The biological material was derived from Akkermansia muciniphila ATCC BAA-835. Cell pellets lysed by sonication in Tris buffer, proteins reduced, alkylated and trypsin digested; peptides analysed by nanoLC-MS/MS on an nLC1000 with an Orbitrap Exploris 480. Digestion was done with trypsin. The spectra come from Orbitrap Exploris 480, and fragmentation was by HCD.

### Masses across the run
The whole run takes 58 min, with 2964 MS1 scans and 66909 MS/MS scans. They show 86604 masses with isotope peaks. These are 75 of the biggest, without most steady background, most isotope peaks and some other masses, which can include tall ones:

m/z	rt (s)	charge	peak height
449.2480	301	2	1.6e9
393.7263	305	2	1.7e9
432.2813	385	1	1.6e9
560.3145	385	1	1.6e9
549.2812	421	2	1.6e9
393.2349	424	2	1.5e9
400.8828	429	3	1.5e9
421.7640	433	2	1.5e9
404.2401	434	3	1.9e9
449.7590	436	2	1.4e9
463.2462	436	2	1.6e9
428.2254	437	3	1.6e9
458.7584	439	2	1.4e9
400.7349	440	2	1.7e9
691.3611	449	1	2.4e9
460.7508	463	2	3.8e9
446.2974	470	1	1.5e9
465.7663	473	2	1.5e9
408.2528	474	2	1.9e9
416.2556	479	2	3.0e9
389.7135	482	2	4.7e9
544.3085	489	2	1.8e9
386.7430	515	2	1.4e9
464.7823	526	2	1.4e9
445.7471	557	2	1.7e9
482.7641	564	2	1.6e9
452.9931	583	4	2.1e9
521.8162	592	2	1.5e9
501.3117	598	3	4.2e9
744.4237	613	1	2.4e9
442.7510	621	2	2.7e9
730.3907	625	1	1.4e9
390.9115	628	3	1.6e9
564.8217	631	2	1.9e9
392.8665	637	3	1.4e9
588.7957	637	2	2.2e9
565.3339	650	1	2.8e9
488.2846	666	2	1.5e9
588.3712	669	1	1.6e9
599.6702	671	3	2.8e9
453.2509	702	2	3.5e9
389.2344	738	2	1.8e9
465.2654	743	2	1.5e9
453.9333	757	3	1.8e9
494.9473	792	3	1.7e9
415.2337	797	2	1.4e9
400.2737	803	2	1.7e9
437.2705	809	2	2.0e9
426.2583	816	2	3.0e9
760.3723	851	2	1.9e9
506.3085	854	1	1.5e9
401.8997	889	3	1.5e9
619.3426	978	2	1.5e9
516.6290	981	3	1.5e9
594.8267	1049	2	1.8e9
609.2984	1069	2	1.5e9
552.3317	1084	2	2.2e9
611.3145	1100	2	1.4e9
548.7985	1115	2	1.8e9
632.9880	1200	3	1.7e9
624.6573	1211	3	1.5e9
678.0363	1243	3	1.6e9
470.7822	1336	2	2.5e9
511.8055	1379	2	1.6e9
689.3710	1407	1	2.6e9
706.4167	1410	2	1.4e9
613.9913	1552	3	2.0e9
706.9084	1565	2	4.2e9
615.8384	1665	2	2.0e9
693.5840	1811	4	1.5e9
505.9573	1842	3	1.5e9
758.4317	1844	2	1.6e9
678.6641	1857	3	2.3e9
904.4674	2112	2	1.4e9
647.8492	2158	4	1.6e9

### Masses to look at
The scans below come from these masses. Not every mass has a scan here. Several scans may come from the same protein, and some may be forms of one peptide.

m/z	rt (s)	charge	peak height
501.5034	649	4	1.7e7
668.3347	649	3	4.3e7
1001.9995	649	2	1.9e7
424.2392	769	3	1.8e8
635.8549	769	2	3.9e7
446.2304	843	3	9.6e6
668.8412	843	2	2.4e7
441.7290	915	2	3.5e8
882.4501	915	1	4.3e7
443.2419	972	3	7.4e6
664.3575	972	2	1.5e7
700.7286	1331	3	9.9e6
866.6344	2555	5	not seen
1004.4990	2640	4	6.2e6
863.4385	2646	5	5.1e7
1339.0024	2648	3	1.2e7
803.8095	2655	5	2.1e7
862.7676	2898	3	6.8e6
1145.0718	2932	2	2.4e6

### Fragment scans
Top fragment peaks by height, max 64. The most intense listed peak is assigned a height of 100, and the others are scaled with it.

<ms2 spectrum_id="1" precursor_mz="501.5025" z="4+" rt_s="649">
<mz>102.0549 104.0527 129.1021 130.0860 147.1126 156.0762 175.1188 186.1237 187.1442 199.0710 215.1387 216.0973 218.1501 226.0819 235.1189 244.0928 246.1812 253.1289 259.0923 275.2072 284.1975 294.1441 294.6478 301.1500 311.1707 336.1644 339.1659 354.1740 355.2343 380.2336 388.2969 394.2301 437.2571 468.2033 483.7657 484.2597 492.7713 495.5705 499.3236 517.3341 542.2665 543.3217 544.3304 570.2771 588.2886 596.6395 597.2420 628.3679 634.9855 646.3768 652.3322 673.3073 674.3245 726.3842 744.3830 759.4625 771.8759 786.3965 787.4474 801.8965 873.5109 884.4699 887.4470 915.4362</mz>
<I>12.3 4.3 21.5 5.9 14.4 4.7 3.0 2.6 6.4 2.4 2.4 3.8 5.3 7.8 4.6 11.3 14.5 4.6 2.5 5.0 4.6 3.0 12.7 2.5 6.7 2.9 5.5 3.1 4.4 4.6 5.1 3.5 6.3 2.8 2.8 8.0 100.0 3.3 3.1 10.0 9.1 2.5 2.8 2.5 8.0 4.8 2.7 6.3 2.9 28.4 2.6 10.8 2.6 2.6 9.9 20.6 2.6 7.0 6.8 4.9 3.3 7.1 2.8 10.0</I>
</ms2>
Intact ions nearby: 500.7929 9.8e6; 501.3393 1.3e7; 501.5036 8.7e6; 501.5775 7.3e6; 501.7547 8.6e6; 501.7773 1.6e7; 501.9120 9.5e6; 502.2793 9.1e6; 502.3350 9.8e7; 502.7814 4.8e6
Ranking:
#1 TNGKDPSEEEKKDLADVK (prob. 90%)
From: Glycosyl hydrolase (Amuc_1120, B2UR61)
Fragment annotation: 129.1021 (y1-H2O) | 246.1812 (y2) | 147.1126 (y1) | 102.0549 (imm E) | 744.3830 (y13²⁺) | 130.0860 (y1-NH3) | 801.8965 (y14²⁺) | 596.6395 (y16³⁺) | 216.0973 (b2) | 199.0710 (b2-NH3)
Likely interfering peptide: ERQQMLEPHTPH/3 at m/z 501.58, with 156.0762 (y1) | 253.1289 (y2) | 542.2665 (b4) | 588.2886 (y5) | 673.3073 (b5) | 786.3965 (b6) | 915.4362 (b7)

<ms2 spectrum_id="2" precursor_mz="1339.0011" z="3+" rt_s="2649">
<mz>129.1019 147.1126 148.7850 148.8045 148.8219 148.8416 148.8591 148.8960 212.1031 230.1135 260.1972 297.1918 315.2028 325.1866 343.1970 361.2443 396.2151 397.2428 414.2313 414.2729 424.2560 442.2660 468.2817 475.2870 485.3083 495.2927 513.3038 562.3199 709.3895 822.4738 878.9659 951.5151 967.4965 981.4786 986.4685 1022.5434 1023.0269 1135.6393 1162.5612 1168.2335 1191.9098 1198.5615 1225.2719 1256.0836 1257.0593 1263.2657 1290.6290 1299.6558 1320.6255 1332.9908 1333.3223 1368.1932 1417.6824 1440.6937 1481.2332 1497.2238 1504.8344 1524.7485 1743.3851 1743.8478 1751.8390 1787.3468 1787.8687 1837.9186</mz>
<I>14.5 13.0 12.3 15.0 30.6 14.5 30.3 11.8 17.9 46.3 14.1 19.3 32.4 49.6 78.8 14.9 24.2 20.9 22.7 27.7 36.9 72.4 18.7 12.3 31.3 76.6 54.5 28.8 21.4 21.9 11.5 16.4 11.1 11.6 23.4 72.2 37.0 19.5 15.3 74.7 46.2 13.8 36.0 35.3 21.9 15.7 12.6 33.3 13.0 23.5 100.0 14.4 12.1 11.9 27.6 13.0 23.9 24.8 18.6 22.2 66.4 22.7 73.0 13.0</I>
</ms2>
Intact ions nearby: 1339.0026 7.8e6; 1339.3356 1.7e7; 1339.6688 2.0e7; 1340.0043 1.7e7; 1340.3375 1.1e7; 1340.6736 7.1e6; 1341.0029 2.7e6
Ranking:
#1 AGTLVAPNGWSPEHGPREDGVMHDQQLIAELFSNTIK (prob. 50%)
#2 AGTLVAPNGWSPEHGPREDGVMHDQQIIAELFSNTIK (prob. 50%)
The I/L forms fit the peaks equally well.
From: Glycosyl hydrolase (Amuc_1120, B2UR61)
Fragment annotation, taking the likeliest candidate: 1333.3223 (precursor-NH3³⁺) | 343.1970 (b4) | 495.2927 (b6-H2O) | 442.2660 (b5) | 1022.5434 (y9) | 1751.8390 (y31²⁺) | 513.3038 (b6) | 325.1866 (b4-H2O) | 230.1135 (b3) | 424.2560 (b5-H2O) | 1256.0836 (b24²⁺) | 1299.6558 (y23²⁺) | 315.2028 (a4) | 485.3083 (a6) | 562.3199 (y5) | 414.2729 (a5) | 1481.2332 (y26²⁺) | 1524.7485 (y27²⁺) | 1504.8344 (y13) | 1332.9908 (precursor-H2O³⁺) | 986.4685 (b19²⁺) | 1787.3468 (y32²⁺) | 822.4738 (y7) | 709.3895 (y6) | 1135.6393 (y10) | 212.1031 (b3-H2O) | 951.5151 (y8) | 361.2443 (y3) | 129.1019 (y1-H2O) | 1368.1932 (y24²⁺) | 260.1972 (y2) | 1198.5615 (b23²⁺) | 1497.2238 (b28²⁺) | 147.1126 (y1) | 475.2870 (y4) | 1417.6824 (b14) | 1440.6937 (b27²⁺) | 878.9659 (y15²⁺) | 967.4965 (b10)

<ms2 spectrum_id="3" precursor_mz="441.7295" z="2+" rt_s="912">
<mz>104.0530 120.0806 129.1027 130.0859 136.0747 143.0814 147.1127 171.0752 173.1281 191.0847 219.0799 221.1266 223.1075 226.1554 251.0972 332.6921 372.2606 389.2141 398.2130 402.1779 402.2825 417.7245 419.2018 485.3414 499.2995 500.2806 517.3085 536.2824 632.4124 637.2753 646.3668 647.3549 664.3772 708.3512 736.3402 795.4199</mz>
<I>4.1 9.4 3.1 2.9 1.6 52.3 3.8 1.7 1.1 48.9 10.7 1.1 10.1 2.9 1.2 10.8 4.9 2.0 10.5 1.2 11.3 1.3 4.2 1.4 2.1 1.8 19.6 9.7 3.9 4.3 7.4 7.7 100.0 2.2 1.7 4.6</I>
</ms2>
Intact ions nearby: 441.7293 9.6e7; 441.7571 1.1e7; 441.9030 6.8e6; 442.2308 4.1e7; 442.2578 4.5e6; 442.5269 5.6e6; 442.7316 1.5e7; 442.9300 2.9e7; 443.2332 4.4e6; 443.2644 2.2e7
Ranking:
#1 SMFDRVK (prob. 99%)
From: Glycosyl hydrolase (Amuc_1120, B2UR61)
Fragment annotation: 664.3772 (y5) | 191.0847 (a2) | 517.3085 (y4) | 402.2825 (y3) | 332.6921 (y5²⁺) | 219.0799 (b2) | 398.2130 (y6²⁺) | 120.0806 (imm F) | 647.3549 (y5-NH3) | 646.3668 (y5-H2O) | 795.4199 (y6) | 637.2753 (b5) | 419.2018 (FDR internal) | 104.0530 (imm M) | 147.1127 (y1) | 129.1027 (y1-H2O) | 130.0859 (y1-NH3) | 708.3512 (a6) | 499.2995 (y4-H2O) | 500.2806 (y4-NH3) | 736.3402 (b6)

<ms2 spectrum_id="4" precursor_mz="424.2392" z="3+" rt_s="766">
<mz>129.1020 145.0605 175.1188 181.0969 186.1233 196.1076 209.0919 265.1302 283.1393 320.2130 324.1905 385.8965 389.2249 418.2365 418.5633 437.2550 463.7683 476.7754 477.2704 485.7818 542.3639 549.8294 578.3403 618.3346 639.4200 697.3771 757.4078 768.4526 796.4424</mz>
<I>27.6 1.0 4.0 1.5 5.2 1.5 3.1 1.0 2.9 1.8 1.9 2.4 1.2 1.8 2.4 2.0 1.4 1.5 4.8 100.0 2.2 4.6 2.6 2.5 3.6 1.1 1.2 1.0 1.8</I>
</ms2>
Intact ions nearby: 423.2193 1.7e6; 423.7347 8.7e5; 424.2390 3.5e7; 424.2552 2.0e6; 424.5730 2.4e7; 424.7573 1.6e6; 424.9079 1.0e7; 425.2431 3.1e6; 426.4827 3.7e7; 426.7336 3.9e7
Ranking:
#1 DGKPVRGWTVR (prob. 99%)
From: Glycosyl hydrolase (Amuc_1120, B2UR61)
Fragment annotation: 485.7818 (y8²⁺) | 186.1233 (GK internal) | 477.2704 (y8-NH3²⁺) | 549.8294 (y9²⁺) | 175.1188 (y1) | 283.1393 (b3-H2O) | 578.3403 (y10²⁺) | 618.3346 (y5) | 385.8965 (y10³⁺) | 418.5633 (precursor-NH3³⁺) | 437.2550 (y7²⁺) | 324.1905 (y8³⁺) | 418.2365 (precursor-H2O³⁺) | 476.7754 (y8-H2O²⁺) | 757.4078 (y6-NH3) | 697.3771 (PVRGWT internal) | 145.0605 (a2)

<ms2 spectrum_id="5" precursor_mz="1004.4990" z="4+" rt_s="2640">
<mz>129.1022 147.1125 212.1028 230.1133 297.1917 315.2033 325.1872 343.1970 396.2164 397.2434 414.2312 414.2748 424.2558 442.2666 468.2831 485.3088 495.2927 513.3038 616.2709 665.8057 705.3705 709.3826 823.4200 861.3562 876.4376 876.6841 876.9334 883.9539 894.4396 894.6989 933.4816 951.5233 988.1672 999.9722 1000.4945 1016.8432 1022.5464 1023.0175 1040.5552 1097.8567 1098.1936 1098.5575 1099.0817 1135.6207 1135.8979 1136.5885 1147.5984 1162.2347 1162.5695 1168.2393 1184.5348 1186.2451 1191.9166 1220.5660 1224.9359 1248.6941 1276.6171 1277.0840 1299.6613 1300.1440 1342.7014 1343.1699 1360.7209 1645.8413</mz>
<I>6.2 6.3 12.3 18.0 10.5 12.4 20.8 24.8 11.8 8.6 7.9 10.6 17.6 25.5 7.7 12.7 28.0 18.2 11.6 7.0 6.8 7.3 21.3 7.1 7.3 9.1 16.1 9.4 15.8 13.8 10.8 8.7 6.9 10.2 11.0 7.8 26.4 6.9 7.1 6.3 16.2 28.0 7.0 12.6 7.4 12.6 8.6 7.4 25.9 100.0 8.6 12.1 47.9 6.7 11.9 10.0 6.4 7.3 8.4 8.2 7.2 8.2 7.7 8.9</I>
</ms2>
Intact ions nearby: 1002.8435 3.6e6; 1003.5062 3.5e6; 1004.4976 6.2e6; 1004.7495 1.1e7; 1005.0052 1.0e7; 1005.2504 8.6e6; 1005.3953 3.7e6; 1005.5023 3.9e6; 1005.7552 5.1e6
Ranking:
#1 AGTLVAPNGWSPEHGPREDGVMHDQQLIAELFSNTIK (prob. 45%)
#2 AGTLVAPNGWSPEHGPREDGVMHDQQIIAELFSNTIK (prob. 45%)
The I/L forms fit the peaks equally well.
From: Glycosyl hydrolase (Amuc_1120, B2UR61)
Fragment annotation, taking the likeliest candidate: 1168.2393 (y31³⁺) | 1191.9166 (y32³⁺) | 495.2927 (b6-H2O) | 1022.5464 (y9) | 442.2666 (b5) | 343.1970 (b4) | 325.1872 (b4-H2O) | 513.3038 (b6) | 230.1133 (b3) | 424.2558 (b5-H2O) | 1098.1936 (y29³⁺ 13C) | 485.3088 (a6) | 1135.6207 (y10) | 315.2033 (a4) | 212.1028 (b3-H2O) | 1224.9359 (y33³⁺) | 414.2748 (a5) | 951.5233 (y8) | 1299.6613 (y23²⁺) | 1016.8432 (y27³⁺) | 1135.8979 (y30³⁺) | 709.3826 (y6) | 147.1125 (y1) | 1097.8567 (y29³⁺) | 129.1022 (y1-H2O)

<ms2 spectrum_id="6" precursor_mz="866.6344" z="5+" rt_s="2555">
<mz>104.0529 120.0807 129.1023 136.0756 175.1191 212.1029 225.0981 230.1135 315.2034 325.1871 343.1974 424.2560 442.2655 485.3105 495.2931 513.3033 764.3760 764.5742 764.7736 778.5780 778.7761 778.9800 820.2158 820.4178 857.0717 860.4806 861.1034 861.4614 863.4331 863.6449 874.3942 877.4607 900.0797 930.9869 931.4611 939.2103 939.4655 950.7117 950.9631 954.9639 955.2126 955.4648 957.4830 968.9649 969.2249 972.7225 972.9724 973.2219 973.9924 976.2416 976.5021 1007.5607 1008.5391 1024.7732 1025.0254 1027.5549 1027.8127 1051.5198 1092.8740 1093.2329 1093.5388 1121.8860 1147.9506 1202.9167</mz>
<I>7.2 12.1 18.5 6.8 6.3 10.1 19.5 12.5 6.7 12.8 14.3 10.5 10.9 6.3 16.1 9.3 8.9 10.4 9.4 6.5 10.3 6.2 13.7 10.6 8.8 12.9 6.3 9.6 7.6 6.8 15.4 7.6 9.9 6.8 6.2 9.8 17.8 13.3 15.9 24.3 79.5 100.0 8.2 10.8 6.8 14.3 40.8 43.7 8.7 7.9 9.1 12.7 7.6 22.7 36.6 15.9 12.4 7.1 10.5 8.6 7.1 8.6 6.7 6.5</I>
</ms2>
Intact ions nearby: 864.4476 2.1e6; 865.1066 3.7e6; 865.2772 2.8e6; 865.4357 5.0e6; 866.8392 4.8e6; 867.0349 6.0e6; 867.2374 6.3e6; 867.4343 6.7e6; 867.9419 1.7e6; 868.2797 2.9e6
Ranking:
#1 AGTLVAPNGWSPEHGPREDGVM[Oxidation]HDQQLIAELFSNTIKAAR (prob. 30%)
#2 AGTLVAPNGWSPEHGPREDGVM[Oxidation]HDQQIIAELFSNTIKAAR (prob. 30%)
#3 other (prob. 40%)
The I/L forms fit the peaks equally well.
From: Glycosyl hydrolase (Amuc_1120, B2UR61), if the peptide is right
Fragment annotation, taking the likeliest candidate: 495.2931 (b6-H2O) | 343.1974 (b4) | 325.1871 (b4-H2O) | 1007.5607 (y9) | 230.1135 (b3) | 120.0807 (imm F) | 442.2655 (b5) | 424.2560 (b5-H2O) | 212.1029 (b3-H2O) | 513.3033 (b6) | 104.0529 (imm M) | 315.2034 (a4) | 485.3105 (a6) | 175.1191 (y1)

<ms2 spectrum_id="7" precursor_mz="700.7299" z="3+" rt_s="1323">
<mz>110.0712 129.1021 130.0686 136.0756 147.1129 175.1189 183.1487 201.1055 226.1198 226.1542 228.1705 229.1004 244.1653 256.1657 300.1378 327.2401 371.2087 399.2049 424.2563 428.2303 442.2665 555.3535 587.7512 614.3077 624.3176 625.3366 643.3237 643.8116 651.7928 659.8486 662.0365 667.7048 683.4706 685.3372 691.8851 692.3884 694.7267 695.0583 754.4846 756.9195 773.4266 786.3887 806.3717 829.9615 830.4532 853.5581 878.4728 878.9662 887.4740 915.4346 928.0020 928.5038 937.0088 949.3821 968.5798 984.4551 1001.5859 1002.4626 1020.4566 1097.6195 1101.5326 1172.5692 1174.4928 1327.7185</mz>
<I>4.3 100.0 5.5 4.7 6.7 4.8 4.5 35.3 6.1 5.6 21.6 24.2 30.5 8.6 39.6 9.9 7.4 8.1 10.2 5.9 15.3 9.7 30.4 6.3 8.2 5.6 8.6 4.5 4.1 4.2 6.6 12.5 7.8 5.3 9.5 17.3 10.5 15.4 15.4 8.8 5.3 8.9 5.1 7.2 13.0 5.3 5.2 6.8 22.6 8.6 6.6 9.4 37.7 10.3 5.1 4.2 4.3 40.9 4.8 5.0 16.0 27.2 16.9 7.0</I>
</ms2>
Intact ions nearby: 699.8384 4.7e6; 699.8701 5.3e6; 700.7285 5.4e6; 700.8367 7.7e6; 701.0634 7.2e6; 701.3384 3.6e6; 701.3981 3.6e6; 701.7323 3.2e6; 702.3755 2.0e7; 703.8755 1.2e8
Ranking:
#1 VKVNFGKTEEDVAKLPTPK (prob. 99%)
From: Glycosyl hydrolase (Amuc_1120, B2UR61)
Fragment annotation: 129.1021 (y1-H2O) | 937.0088 (y17²⁺) | 244.1653 (y2) | 887.4740 (y16²⁺) | 228.1705 (b2) | 754.4846 (y7) | 695.0583 (precursor-NH3³⁺) | 442.2665 (y4) | 830.4532 (y15²⁺) | 667.7048 (y18³⁺) | 694.7267 (precursor-H2O³⁺) | 424.2563 (b4-NH3) | 327.2401 (b3) | 555.3535 (y5) | 928.5038 (y17-NH3²⁺) | 756.9195 (y14²⁺) | 624.3176 (b11²⁺) | 829.9615 (b15²⁺) | 1327.7185 (y12) | 878.9662 (y16-NH3²⁺) | 147.1129 (y1) | 928.0020 (y17-H2O²⁺) | 226.1542 (y2-H2O) | 853.5581 (y8) | 773.4266 (b14²⁺) | 968.5798 (y9) | 1097.6195 (y10)

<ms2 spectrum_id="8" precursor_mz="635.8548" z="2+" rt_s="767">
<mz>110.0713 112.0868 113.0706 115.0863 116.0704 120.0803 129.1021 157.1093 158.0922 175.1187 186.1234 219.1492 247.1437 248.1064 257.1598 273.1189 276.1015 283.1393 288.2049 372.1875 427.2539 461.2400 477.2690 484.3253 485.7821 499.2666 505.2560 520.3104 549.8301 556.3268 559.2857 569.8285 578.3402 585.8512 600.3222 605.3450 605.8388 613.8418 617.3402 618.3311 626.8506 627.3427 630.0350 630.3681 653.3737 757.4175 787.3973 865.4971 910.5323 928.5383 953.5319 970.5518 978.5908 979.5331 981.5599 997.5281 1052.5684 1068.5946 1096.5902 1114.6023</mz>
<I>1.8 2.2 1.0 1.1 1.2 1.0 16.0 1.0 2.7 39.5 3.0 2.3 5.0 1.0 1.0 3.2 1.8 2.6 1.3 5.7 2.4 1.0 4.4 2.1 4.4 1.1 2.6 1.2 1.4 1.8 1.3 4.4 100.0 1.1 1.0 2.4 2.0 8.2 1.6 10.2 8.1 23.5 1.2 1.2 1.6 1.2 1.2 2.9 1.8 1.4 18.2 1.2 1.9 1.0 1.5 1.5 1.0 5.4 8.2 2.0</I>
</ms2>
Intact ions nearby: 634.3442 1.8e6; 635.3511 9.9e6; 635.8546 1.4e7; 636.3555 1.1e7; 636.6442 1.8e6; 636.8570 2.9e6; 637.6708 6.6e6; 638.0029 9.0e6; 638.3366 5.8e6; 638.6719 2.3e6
Same neutral mass as scan 4, at another charge and at about the same time. Recurring here: scan 4's y1, y5, y8²⁺, y9²⁺ and y10²⁺.
Ranking:
#1 DGKPVRGWTVR (prob. 99%)
From: Glycosyl hydrolase (Amuc_1120, B2UR61)
Fragment annotation: 578.3402 (y10²⁺) | 175.1187 (y1) | 627.3427 (precursor-NH3²⁺) | 953.5319 (y8-NH3) | 618.3311 (y5) | 1096.5902 (b10) | 626.8506 (precursor-H2O²⁺) | 1068.5946 (a10) | 569.8285 (y10-NH3²⁺) | 477.2690 (y8-NH3²⁺) | 485.7821 (y8²⁺) | 186.1234 (GK internal) | 158.0922 (y1-NH3) | 283.1393 (b3-H2O) | 112.0868 (imm R-NH3) | 653.3737 (b6) | 997.5281 (b9) | 549.8301 (y9²⁺) | 970.5518 (y8) | 757.4175 (y6-NH3) | 499.2666 (b9²⁺) | 157.1093 (y1-H2O) | 257.1598 (y2-NH3) | 600.3222 (y5-H2O)

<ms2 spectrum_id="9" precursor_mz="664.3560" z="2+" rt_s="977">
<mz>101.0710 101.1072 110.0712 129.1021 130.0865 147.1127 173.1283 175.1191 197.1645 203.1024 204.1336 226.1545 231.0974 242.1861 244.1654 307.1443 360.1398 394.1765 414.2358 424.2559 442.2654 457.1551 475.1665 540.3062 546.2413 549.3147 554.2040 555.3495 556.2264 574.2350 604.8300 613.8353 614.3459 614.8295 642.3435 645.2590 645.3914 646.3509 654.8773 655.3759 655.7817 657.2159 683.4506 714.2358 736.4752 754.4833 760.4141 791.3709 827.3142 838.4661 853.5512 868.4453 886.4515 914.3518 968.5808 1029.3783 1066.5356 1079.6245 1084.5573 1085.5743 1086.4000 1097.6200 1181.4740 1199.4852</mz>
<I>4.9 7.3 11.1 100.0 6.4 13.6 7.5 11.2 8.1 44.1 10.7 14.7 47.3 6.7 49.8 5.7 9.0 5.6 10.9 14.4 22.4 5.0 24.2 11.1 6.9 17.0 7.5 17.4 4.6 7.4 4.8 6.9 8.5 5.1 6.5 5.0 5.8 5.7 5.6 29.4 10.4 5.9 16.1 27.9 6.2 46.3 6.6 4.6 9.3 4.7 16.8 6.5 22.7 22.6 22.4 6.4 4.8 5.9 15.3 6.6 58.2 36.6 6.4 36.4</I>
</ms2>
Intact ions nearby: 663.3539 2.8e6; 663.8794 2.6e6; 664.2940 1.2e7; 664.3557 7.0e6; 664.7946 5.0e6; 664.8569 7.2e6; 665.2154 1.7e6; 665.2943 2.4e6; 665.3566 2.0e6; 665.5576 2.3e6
Compared with scan 7, this peptide measures about 772.47 Da lighter. The peaks in common include that scan's y1, y2, y4, y5, y7, y8, y9 and y10.
Ranking:
#1 TEEDVAKLPTPK (prob. 90%)
From: Glycosyl hydrolase (Amuc_1120, B2UR61)
Fragment annotation: 129.1021 (y1-H2O) | 244.1654 (y2) | 231.0974 (b2) | 754.4833 (y7) | 203.1024 (a2) | 1097.6200 (y10) | 475.1665 (b4) | 886.4515 (b8) | 442.2654 (y4) | 968.5808 (y9) | 555.3495 (y5) | 549.3147 (y10²⁺) | 853.5512 (y8) | 683.4506 (y6) | 1084.5573 (b10) | 226.1545 (y2-H2O) | 424.2559 (y4-H2O) | 147.1127 (y1) | 540.3062 (y10-H2O²⁺) | 360.1398 (b3) | 574.2350 (b5) | 101.1072 (imm K) | 546.2413 (a5) | 613.8353 (y11²⁺) | 868.4453 (b8-H2O) | 130.0865 (y1-NH3) | 736.4752 (y7-H2O) | 457.1551 (b4-H2O) | 1066.5356 (b10-H2O) | 604.8300 (y11-H2O²⁺) | 556.2264 (b5-H2O)
Likely interfering peptide: KLGDSLGCGCSCGK/2 at m/z 664.29, with 204.1336 (y2) | 242.1861 (b2) | 307.1443 (y3) | 394.1765 (y4) | 414.2358 (b4) | 554.2040 (y6) | 657.2159 (y7) | 714.2358 (y8) | 914.3518 (y10) | 1029.3783 (y11) | 1086.4000 (y12) | 1181.4740 (b13) | 1199.4852 (y13)

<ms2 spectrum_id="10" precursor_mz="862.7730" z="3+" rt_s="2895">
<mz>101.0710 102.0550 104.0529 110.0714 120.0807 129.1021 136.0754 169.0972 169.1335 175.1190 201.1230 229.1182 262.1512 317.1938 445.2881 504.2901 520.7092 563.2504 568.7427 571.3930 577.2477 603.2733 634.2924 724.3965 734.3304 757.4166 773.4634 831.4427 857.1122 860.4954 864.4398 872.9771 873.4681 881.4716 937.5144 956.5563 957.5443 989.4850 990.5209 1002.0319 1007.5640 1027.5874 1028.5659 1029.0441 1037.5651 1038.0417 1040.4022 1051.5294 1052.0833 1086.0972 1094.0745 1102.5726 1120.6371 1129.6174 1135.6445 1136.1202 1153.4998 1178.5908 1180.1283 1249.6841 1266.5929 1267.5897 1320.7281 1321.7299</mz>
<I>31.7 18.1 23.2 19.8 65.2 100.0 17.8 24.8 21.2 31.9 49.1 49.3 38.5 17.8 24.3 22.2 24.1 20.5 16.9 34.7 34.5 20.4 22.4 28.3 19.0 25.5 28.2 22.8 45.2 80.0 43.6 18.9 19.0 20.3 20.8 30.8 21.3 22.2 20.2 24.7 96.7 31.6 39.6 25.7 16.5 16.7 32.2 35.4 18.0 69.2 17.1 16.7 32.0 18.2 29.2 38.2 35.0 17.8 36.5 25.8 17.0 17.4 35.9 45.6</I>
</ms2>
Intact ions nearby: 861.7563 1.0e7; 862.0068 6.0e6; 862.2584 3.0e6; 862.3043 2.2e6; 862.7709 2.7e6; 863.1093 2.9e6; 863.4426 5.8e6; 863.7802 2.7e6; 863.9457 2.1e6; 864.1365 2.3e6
Ranking:
#1 EDGVMHDQQLIAELFSNTIKAAR (prob. 50%)
#2 EDGVMHDQQIIAELFSNTIKAAR (prob. 50%)
The I/L forms fit the peaks equally well.
From: Glycosyl hydrolase (Amuc_1120, B2UR61)
Fragment annotation, taking the likeliest candidate: 1007.5640 (y9) | 860.4954 (y8) | 120.0807 (imm F) | 1321.7299 (y12 13C) | 1320.7281 (y12) | 1153.4998 (b10) | 577.2477 (b10²⁺) | 1040.4022 (b9) | 175.1190 (y1) | 101.0710 (imm Q) | 773.4634 (y7) | 1249.6841 (y11) | 445.2881 (y4) | 520.7092 (b9²⁺) | 104.0529 (imm M) | 504.2901 (y9²⁺) | 110.0714 (imm H) | 102.0550 (a1) | 317.1938 (y3) | 568.7427 (b10-NH3²⁺)

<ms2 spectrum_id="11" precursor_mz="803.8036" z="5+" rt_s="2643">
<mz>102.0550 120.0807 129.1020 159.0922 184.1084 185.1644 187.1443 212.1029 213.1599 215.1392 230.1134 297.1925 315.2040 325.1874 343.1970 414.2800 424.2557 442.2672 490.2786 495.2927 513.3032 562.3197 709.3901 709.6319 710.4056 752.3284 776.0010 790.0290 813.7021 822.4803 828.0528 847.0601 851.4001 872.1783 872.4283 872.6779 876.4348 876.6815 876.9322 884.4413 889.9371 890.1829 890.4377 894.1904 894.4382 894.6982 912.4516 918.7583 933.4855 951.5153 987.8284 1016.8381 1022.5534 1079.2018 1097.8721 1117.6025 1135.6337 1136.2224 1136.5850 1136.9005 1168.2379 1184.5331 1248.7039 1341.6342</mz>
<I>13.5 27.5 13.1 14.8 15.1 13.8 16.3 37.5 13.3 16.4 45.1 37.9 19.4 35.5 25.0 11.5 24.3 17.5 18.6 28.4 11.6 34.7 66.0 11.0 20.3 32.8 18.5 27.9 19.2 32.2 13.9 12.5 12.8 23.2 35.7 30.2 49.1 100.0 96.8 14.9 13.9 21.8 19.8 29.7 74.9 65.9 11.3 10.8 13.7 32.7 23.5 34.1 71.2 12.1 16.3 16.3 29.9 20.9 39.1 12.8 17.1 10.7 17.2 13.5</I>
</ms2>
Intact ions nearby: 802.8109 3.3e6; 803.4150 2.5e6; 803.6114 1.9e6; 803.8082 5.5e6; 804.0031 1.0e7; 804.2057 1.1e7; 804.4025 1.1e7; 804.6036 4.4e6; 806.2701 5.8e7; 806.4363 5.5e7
Ranking:
#1 AGTLVAPNGWSPEHGPREDGVMHDQQLIAELFSNTIK (prob. 45%)
#2 AGTLVAPNGWSPEHGPREDGVMHDQQIIAELFSNTIK (prob. 45%)
The I/L forms fit the peaks equally well.
From: Glycosyl hydrolase (Amuc_1120, B2UR61)
Fragment annotation, taking the likeliest candidate: 1022.5534 (y9) | 709.3901 (y6) | 230.1134 (b3) | 212.1029 (b3-H2O) | 325.1874 (b4-H2O) | 562.3197 (y5) | 1016.8381 (y27³⁺) | 951.5153 (y8) | 822.4803 (y7) | 1135.6337 (y10) | 495.2927 (b6-H2O) | 120.0807 (imm F) | 343.1970 (b4) | 424.2557 (b5-H2O) | 987.8284 (y26³⁺) | 315.2040 (a4) | 442.2672 (b5) | 1248.7039 (y11) | 1168.2379 (y31³⁺) | 1097.8721 (y29³⁺) | 159.0922 (imm W) | 102.0550 (imm E) | 129.1020 (y1-H2O) | 513.3032 (b6) | 912.4516 (y24³⁺)

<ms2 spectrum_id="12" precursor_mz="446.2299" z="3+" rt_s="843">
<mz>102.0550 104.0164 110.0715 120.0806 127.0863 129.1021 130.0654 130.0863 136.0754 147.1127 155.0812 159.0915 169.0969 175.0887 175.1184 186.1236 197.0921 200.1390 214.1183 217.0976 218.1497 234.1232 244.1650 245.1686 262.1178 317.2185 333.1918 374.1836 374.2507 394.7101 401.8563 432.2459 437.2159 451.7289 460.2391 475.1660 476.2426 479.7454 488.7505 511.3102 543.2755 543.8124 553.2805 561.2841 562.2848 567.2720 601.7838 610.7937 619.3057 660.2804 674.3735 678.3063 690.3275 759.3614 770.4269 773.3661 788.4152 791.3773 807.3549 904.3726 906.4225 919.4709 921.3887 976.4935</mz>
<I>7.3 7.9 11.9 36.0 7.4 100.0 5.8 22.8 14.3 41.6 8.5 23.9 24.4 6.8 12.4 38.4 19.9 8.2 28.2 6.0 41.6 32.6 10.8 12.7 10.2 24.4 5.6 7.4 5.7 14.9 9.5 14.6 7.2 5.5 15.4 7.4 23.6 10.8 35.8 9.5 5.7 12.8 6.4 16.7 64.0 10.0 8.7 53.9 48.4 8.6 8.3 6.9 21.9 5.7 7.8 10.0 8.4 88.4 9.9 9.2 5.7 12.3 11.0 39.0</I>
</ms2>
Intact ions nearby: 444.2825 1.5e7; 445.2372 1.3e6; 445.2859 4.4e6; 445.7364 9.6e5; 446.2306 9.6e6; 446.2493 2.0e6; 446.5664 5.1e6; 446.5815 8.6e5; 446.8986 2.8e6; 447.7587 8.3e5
Ranking:
#1 VNFGKTEEDVAK (prob. 99%)
From: Glycosyl hydrolase (Amuc_1120, B2UR61)
Fragment annotation: 129.1021 (y1-H2O) | 791.3773 (y7) | 562.2848 (y10²⁺) | 610.7937 (y11-NH3²⁺) | 619.3057 (y11²⁺) | 147.1127 (y1) | 218.1497 (y2) | 976.4935 (y9) | 186.1236 (a2) | 120.0806 (imm F) | 488.7505 (y9²⁺) | 234.1232 (NF-CO internal) | 214.1183 (b2) | 317.2185 (y3) | 130.0863 (y1-NH3) | 690.3275 (y6) | 197.0921 (b2-NH3) | 561.2841 (y5) | 460.2391 (y8²⁺) | 432.2459 (y4) | 919.4709 (y8) | 479.7454 (y9-H2O²⁺) | 262.1178 (NF internal) | 773.3661 (y7-H2O) | 200.1390 (y2-H2O) | 475.1660 (TEED internal) | 102.0550 (imm E) | 553.2805 (y10-H2O²⁺) | 759.3614 (b7-NH3) | 543.2755 (y5-H2O) | 333.1918 (a3) | 451.7289 (y8-NH3²⁺)

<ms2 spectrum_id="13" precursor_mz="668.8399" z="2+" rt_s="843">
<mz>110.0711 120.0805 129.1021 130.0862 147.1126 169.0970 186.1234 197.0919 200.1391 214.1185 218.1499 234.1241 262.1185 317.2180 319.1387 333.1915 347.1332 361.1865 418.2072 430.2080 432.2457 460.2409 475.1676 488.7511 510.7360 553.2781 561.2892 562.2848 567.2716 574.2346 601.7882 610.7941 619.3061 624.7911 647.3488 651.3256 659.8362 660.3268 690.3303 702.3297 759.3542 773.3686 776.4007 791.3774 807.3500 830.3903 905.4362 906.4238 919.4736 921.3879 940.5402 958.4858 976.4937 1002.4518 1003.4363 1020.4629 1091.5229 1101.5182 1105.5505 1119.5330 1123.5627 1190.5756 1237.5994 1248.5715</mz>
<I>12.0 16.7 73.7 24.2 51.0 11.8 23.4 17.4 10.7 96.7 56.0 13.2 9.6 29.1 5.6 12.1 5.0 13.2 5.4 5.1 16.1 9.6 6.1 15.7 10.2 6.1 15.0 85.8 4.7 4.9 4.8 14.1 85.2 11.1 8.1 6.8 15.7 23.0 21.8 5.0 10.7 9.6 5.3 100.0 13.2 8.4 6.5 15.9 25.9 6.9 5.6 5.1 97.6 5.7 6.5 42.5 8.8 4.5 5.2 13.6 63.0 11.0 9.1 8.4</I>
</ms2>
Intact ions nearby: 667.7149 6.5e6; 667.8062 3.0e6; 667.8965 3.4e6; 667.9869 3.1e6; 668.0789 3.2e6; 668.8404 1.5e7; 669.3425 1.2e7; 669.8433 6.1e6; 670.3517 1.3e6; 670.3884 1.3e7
The same neutral mass as scan 12, in a different charge state and at about the same time. The peaks in common include that scan's y6, y7, y8, y8²⁺, y9, y9²⁺, y10²⁺ and y11²⁺.
Ranking:
#1 VNFGKTEEDVAK (prob. 99%)
From: Glycosyl hydrolase (Amuc_1120, B2UR61)
Fragment annotation: 791.3774 (y7) | 976.4937 (y9) | 214.1185 (b2) | 562.2848 (y10²⁺) | 619.3061 (y11²⁺) | 129.1021 (y1-H2O) | 1123.5627 (y10) | 218.1499 (y2) | 147.1126 (y1) | 1020.4629 (b9) | 317.2180 (y3) | 919.4736 (y8) | 130.0862 (y1-NH3) | 186.1234 (a2) | 660.3268 (precursor-NH3²⁺) | 690.3303 (y6) | 197.0919 (b2-NH3) | 120.0805 (imm F) | 432.2457 (y4) | 659.8362 (precursor-H2O²⁺) | 488.7511 (y9²⁺) | 561.2892 (y5) | 610.7941 (y11-NH3²⁺) | 1119.5330 (b10) | 234.1241 (NF-CO internal) | 361.1865 (b3) | 333.1915 (a3) | 1190.5756 (b11) | 200.1391 (y2-H2O) | 510.7360 (b9²⁺) | 460.2409 (y8²⁺) | 773.3686 (y7-H2O) | 262.1185 (NF internal) | 1237.5994 (y11) | 647.3488 (b6) | 905.4362 (b8) | 1003.4363 (b9-NH3) | 553.2781 (y10-H2O²⁺) | 475.1676 (TEED internal) | 1002.4518 (b9-H2O) | 319.1387 (NFG internal) | 418.2072 (b4) | 776.4007 (b7) | 1105.5505 (y10-H2O) | 958.4858 (y9-H2O) | 1101.5182 (b10-H2O)

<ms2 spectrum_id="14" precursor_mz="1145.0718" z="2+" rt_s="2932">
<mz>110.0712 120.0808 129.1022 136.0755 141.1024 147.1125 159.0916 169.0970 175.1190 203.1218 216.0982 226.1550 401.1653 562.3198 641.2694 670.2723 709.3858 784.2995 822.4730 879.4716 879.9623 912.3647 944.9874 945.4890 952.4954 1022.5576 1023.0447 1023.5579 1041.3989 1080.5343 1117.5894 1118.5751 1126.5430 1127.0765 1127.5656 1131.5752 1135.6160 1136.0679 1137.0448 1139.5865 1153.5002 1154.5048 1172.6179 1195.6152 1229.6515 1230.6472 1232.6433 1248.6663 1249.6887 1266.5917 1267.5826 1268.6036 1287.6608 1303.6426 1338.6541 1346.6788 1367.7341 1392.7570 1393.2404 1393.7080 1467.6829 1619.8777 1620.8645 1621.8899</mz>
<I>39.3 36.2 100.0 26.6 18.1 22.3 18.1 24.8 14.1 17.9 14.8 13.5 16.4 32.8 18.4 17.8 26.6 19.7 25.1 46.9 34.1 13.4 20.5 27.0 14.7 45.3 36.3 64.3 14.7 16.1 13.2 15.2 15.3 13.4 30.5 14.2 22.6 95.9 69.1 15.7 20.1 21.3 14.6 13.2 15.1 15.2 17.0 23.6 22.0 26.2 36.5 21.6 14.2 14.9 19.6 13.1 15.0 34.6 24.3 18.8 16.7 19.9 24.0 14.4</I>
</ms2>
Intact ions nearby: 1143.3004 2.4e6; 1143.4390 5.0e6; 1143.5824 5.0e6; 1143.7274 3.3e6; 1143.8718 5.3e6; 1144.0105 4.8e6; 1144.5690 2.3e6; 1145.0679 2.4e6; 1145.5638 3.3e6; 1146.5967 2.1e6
Ranking:
#1 EDGVMHDQQLIAELFSNTIK isolated at M+1 (prob. 45%)
#2 EDGVMHDQQIIAELFSNTIK isolated at M+1 (prob. 45%)
#3 EDGVMHDQQ[Deamidated]LIAELFSNTIK (prob. 10%)
From: Glycosyl hydrolase (Amuc_1120, B2UR61)
Fragment annotation, taking the likeliest candidate: 129.1022 (y1-H2O) | 1136.0679 (precursor-NH3²⁺) | 1023.5579 (y9 13C) | 1022.5576 (y9) | 110.0712 (imm H) | 120.0808 (imm F) | 562.3198 (y5) | 709.3858 (y6) | 1266.5917 (b11) | 822.4730 (y7) | 1135.6160 (y10) | 147.1125 (y1) | 1154.5048 (b10 13C) | 1153.5002 (b10) | 1619.8777 (y14) | 784.2995 (b7) | 401.1653 (b4) | 912.3647 (b8)

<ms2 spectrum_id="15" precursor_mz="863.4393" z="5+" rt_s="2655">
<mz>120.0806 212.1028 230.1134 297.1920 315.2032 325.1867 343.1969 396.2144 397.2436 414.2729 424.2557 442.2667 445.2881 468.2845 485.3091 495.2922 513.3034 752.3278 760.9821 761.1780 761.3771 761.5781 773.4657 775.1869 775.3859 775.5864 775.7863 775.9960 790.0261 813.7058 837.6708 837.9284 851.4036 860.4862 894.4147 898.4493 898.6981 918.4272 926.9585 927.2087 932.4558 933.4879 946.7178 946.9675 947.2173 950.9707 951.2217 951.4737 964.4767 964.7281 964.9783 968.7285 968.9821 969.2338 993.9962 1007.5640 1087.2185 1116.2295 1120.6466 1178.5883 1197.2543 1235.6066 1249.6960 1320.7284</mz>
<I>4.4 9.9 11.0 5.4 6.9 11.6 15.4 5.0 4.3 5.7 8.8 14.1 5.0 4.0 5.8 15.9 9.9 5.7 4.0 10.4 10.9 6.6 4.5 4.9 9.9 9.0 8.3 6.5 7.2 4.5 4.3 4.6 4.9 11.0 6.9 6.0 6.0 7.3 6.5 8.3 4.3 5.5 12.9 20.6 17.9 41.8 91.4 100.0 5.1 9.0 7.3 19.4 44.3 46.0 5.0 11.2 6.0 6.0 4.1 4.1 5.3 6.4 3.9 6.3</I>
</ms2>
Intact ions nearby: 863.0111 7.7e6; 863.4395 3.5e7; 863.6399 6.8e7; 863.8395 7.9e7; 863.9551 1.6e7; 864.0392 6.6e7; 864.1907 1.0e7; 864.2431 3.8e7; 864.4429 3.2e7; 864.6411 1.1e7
Ranking:
#1 AGTLVAPNGWSPEHGPREDGVMHDQQLIAELFSNTIKAAR (prob. 45%)
#2 AGTLVAPNGWSPEHGPREDGVMHDQQIIAELFSNTIKAAR (prob. 45%)
The I/L forms fit the peaks equally well.
From: Glycosyl hydrolase (Amuc_1120, B2UR61)
Fragment annotation, taking the likeliest candidate: 495.2922 (b6-H2O) | 343.1969 (b4) | 442.2667 (b5) | 325.1867 (b4-H2O) | 1007.5640 (y9) | 860.4862 (y8) | 230.1134 (b3) | 513.3034 (b6) | 212.1028 (b3-H2O) | 424.2557 (b5-H2O) | 315.2032 (a4) | 1320.7284 (y12) | 1116.2295 (y30³⁺) | 1087.2185 (y29³⁺) | 485.3091 (a6) | 414.2729 (a5) | 1197.2543 (y32³⁺) | 445.2881 (y4) | 773.4657 (y7) | 120.0806 (imm F) | 1120.6466 (y10) | 1249.6960 (y11)

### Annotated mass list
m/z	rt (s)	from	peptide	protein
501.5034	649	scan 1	TNGKDPSEEEKKDLADVK	Glycosyl hydrolase (B2UR61)
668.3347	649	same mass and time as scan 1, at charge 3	TNGKDPSEEEKKDLADVK	Glycosyl hydrolase (B2UR61)
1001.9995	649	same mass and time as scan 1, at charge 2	TNGKDPSEEEKKDLADVK	Glycosyl hydrolase (B2UR61)
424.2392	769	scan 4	DGKPVRGWTVR	Glycosyl hydrolase (B2UR61)
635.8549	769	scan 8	DGKPVRGWTVR	Glycosyl hydrolase (B2UR61)
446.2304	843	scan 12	VNFGKTEEDVAK	Glycosyl hydrolase (B2UR61)
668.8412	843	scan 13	VNFGKTEEDVAK	Glycosyl hydrolase (B2UR61)
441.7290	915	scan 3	SMFDRVK	Glycosyl hydrolase (B2UR61)
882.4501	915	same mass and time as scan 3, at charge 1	SMFDRVK	Glycosyl hydrolase (B2UR61)
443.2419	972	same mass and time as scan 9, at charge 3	TEEDVAKLPTPK	Glycosyl hydrolase (B2UR61)
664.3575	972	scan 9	TEEDVAKLPTPK	Glycosyl hydrolase (B2UR61)
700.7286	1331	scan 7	VKVNFGKTEEDVAKLPTPK	Glycosyl hydrolase (B2UR61)
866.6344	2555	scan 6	AGTLVAPNGWSPEHGPREDGVM[Oxidation]HDQQLIAELFSNTIKAAR (only a guess)	Glycosyl hydrolase (B2UR61), if the peptide is right
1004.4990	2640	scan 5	AGTLVAPNGWSPEHGPREDGVMHDQQLIAELFSNTIK (I or L uncertain)	Glycosyl hydrolase (B2UR61)
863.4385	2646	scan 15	AGTLVAPNGWSPEHGPREDGVMHDQQLIAELFSNTIKAAR (I or L uncertain)	Glycosyl hydrolase (B2UR61)
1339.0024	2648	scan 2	AGTLVAPNGWSPEHGPREDGVMHDQQLIAELFSNTIK (I or L uncertain)	Glycosyl hydrolase (B2UR61)
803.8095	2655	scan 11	AGTLVAPNGWSPEHGPREDGVMHDQQLIAELFSNTIK (I or L uncertain)	Glycosyl hydrolase (B2UR61)
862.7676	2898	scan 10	EDGVMHDQQLIAELFSNTIKAAR (I or L uncertain)	Glycosyl hydrolase (B2UR61)
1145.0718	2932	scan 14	EDGVMHDQQLIAELFSNTIK isolated at M+1 (I or L uncertain)	Glycosyl hydrolase (B2UR61)

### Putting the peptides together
- Scans 1, 2, 3, 4, 5, 7, 8, 9, 10, 11, 12, 13, 14 and 15: 10 peptides of Glycosyl hydrolase (Amuc_1120, B2UR61). These scans cover residues 304-327, 432-442 and 511-568 of its 796 residues. Scan 6 may belong here too.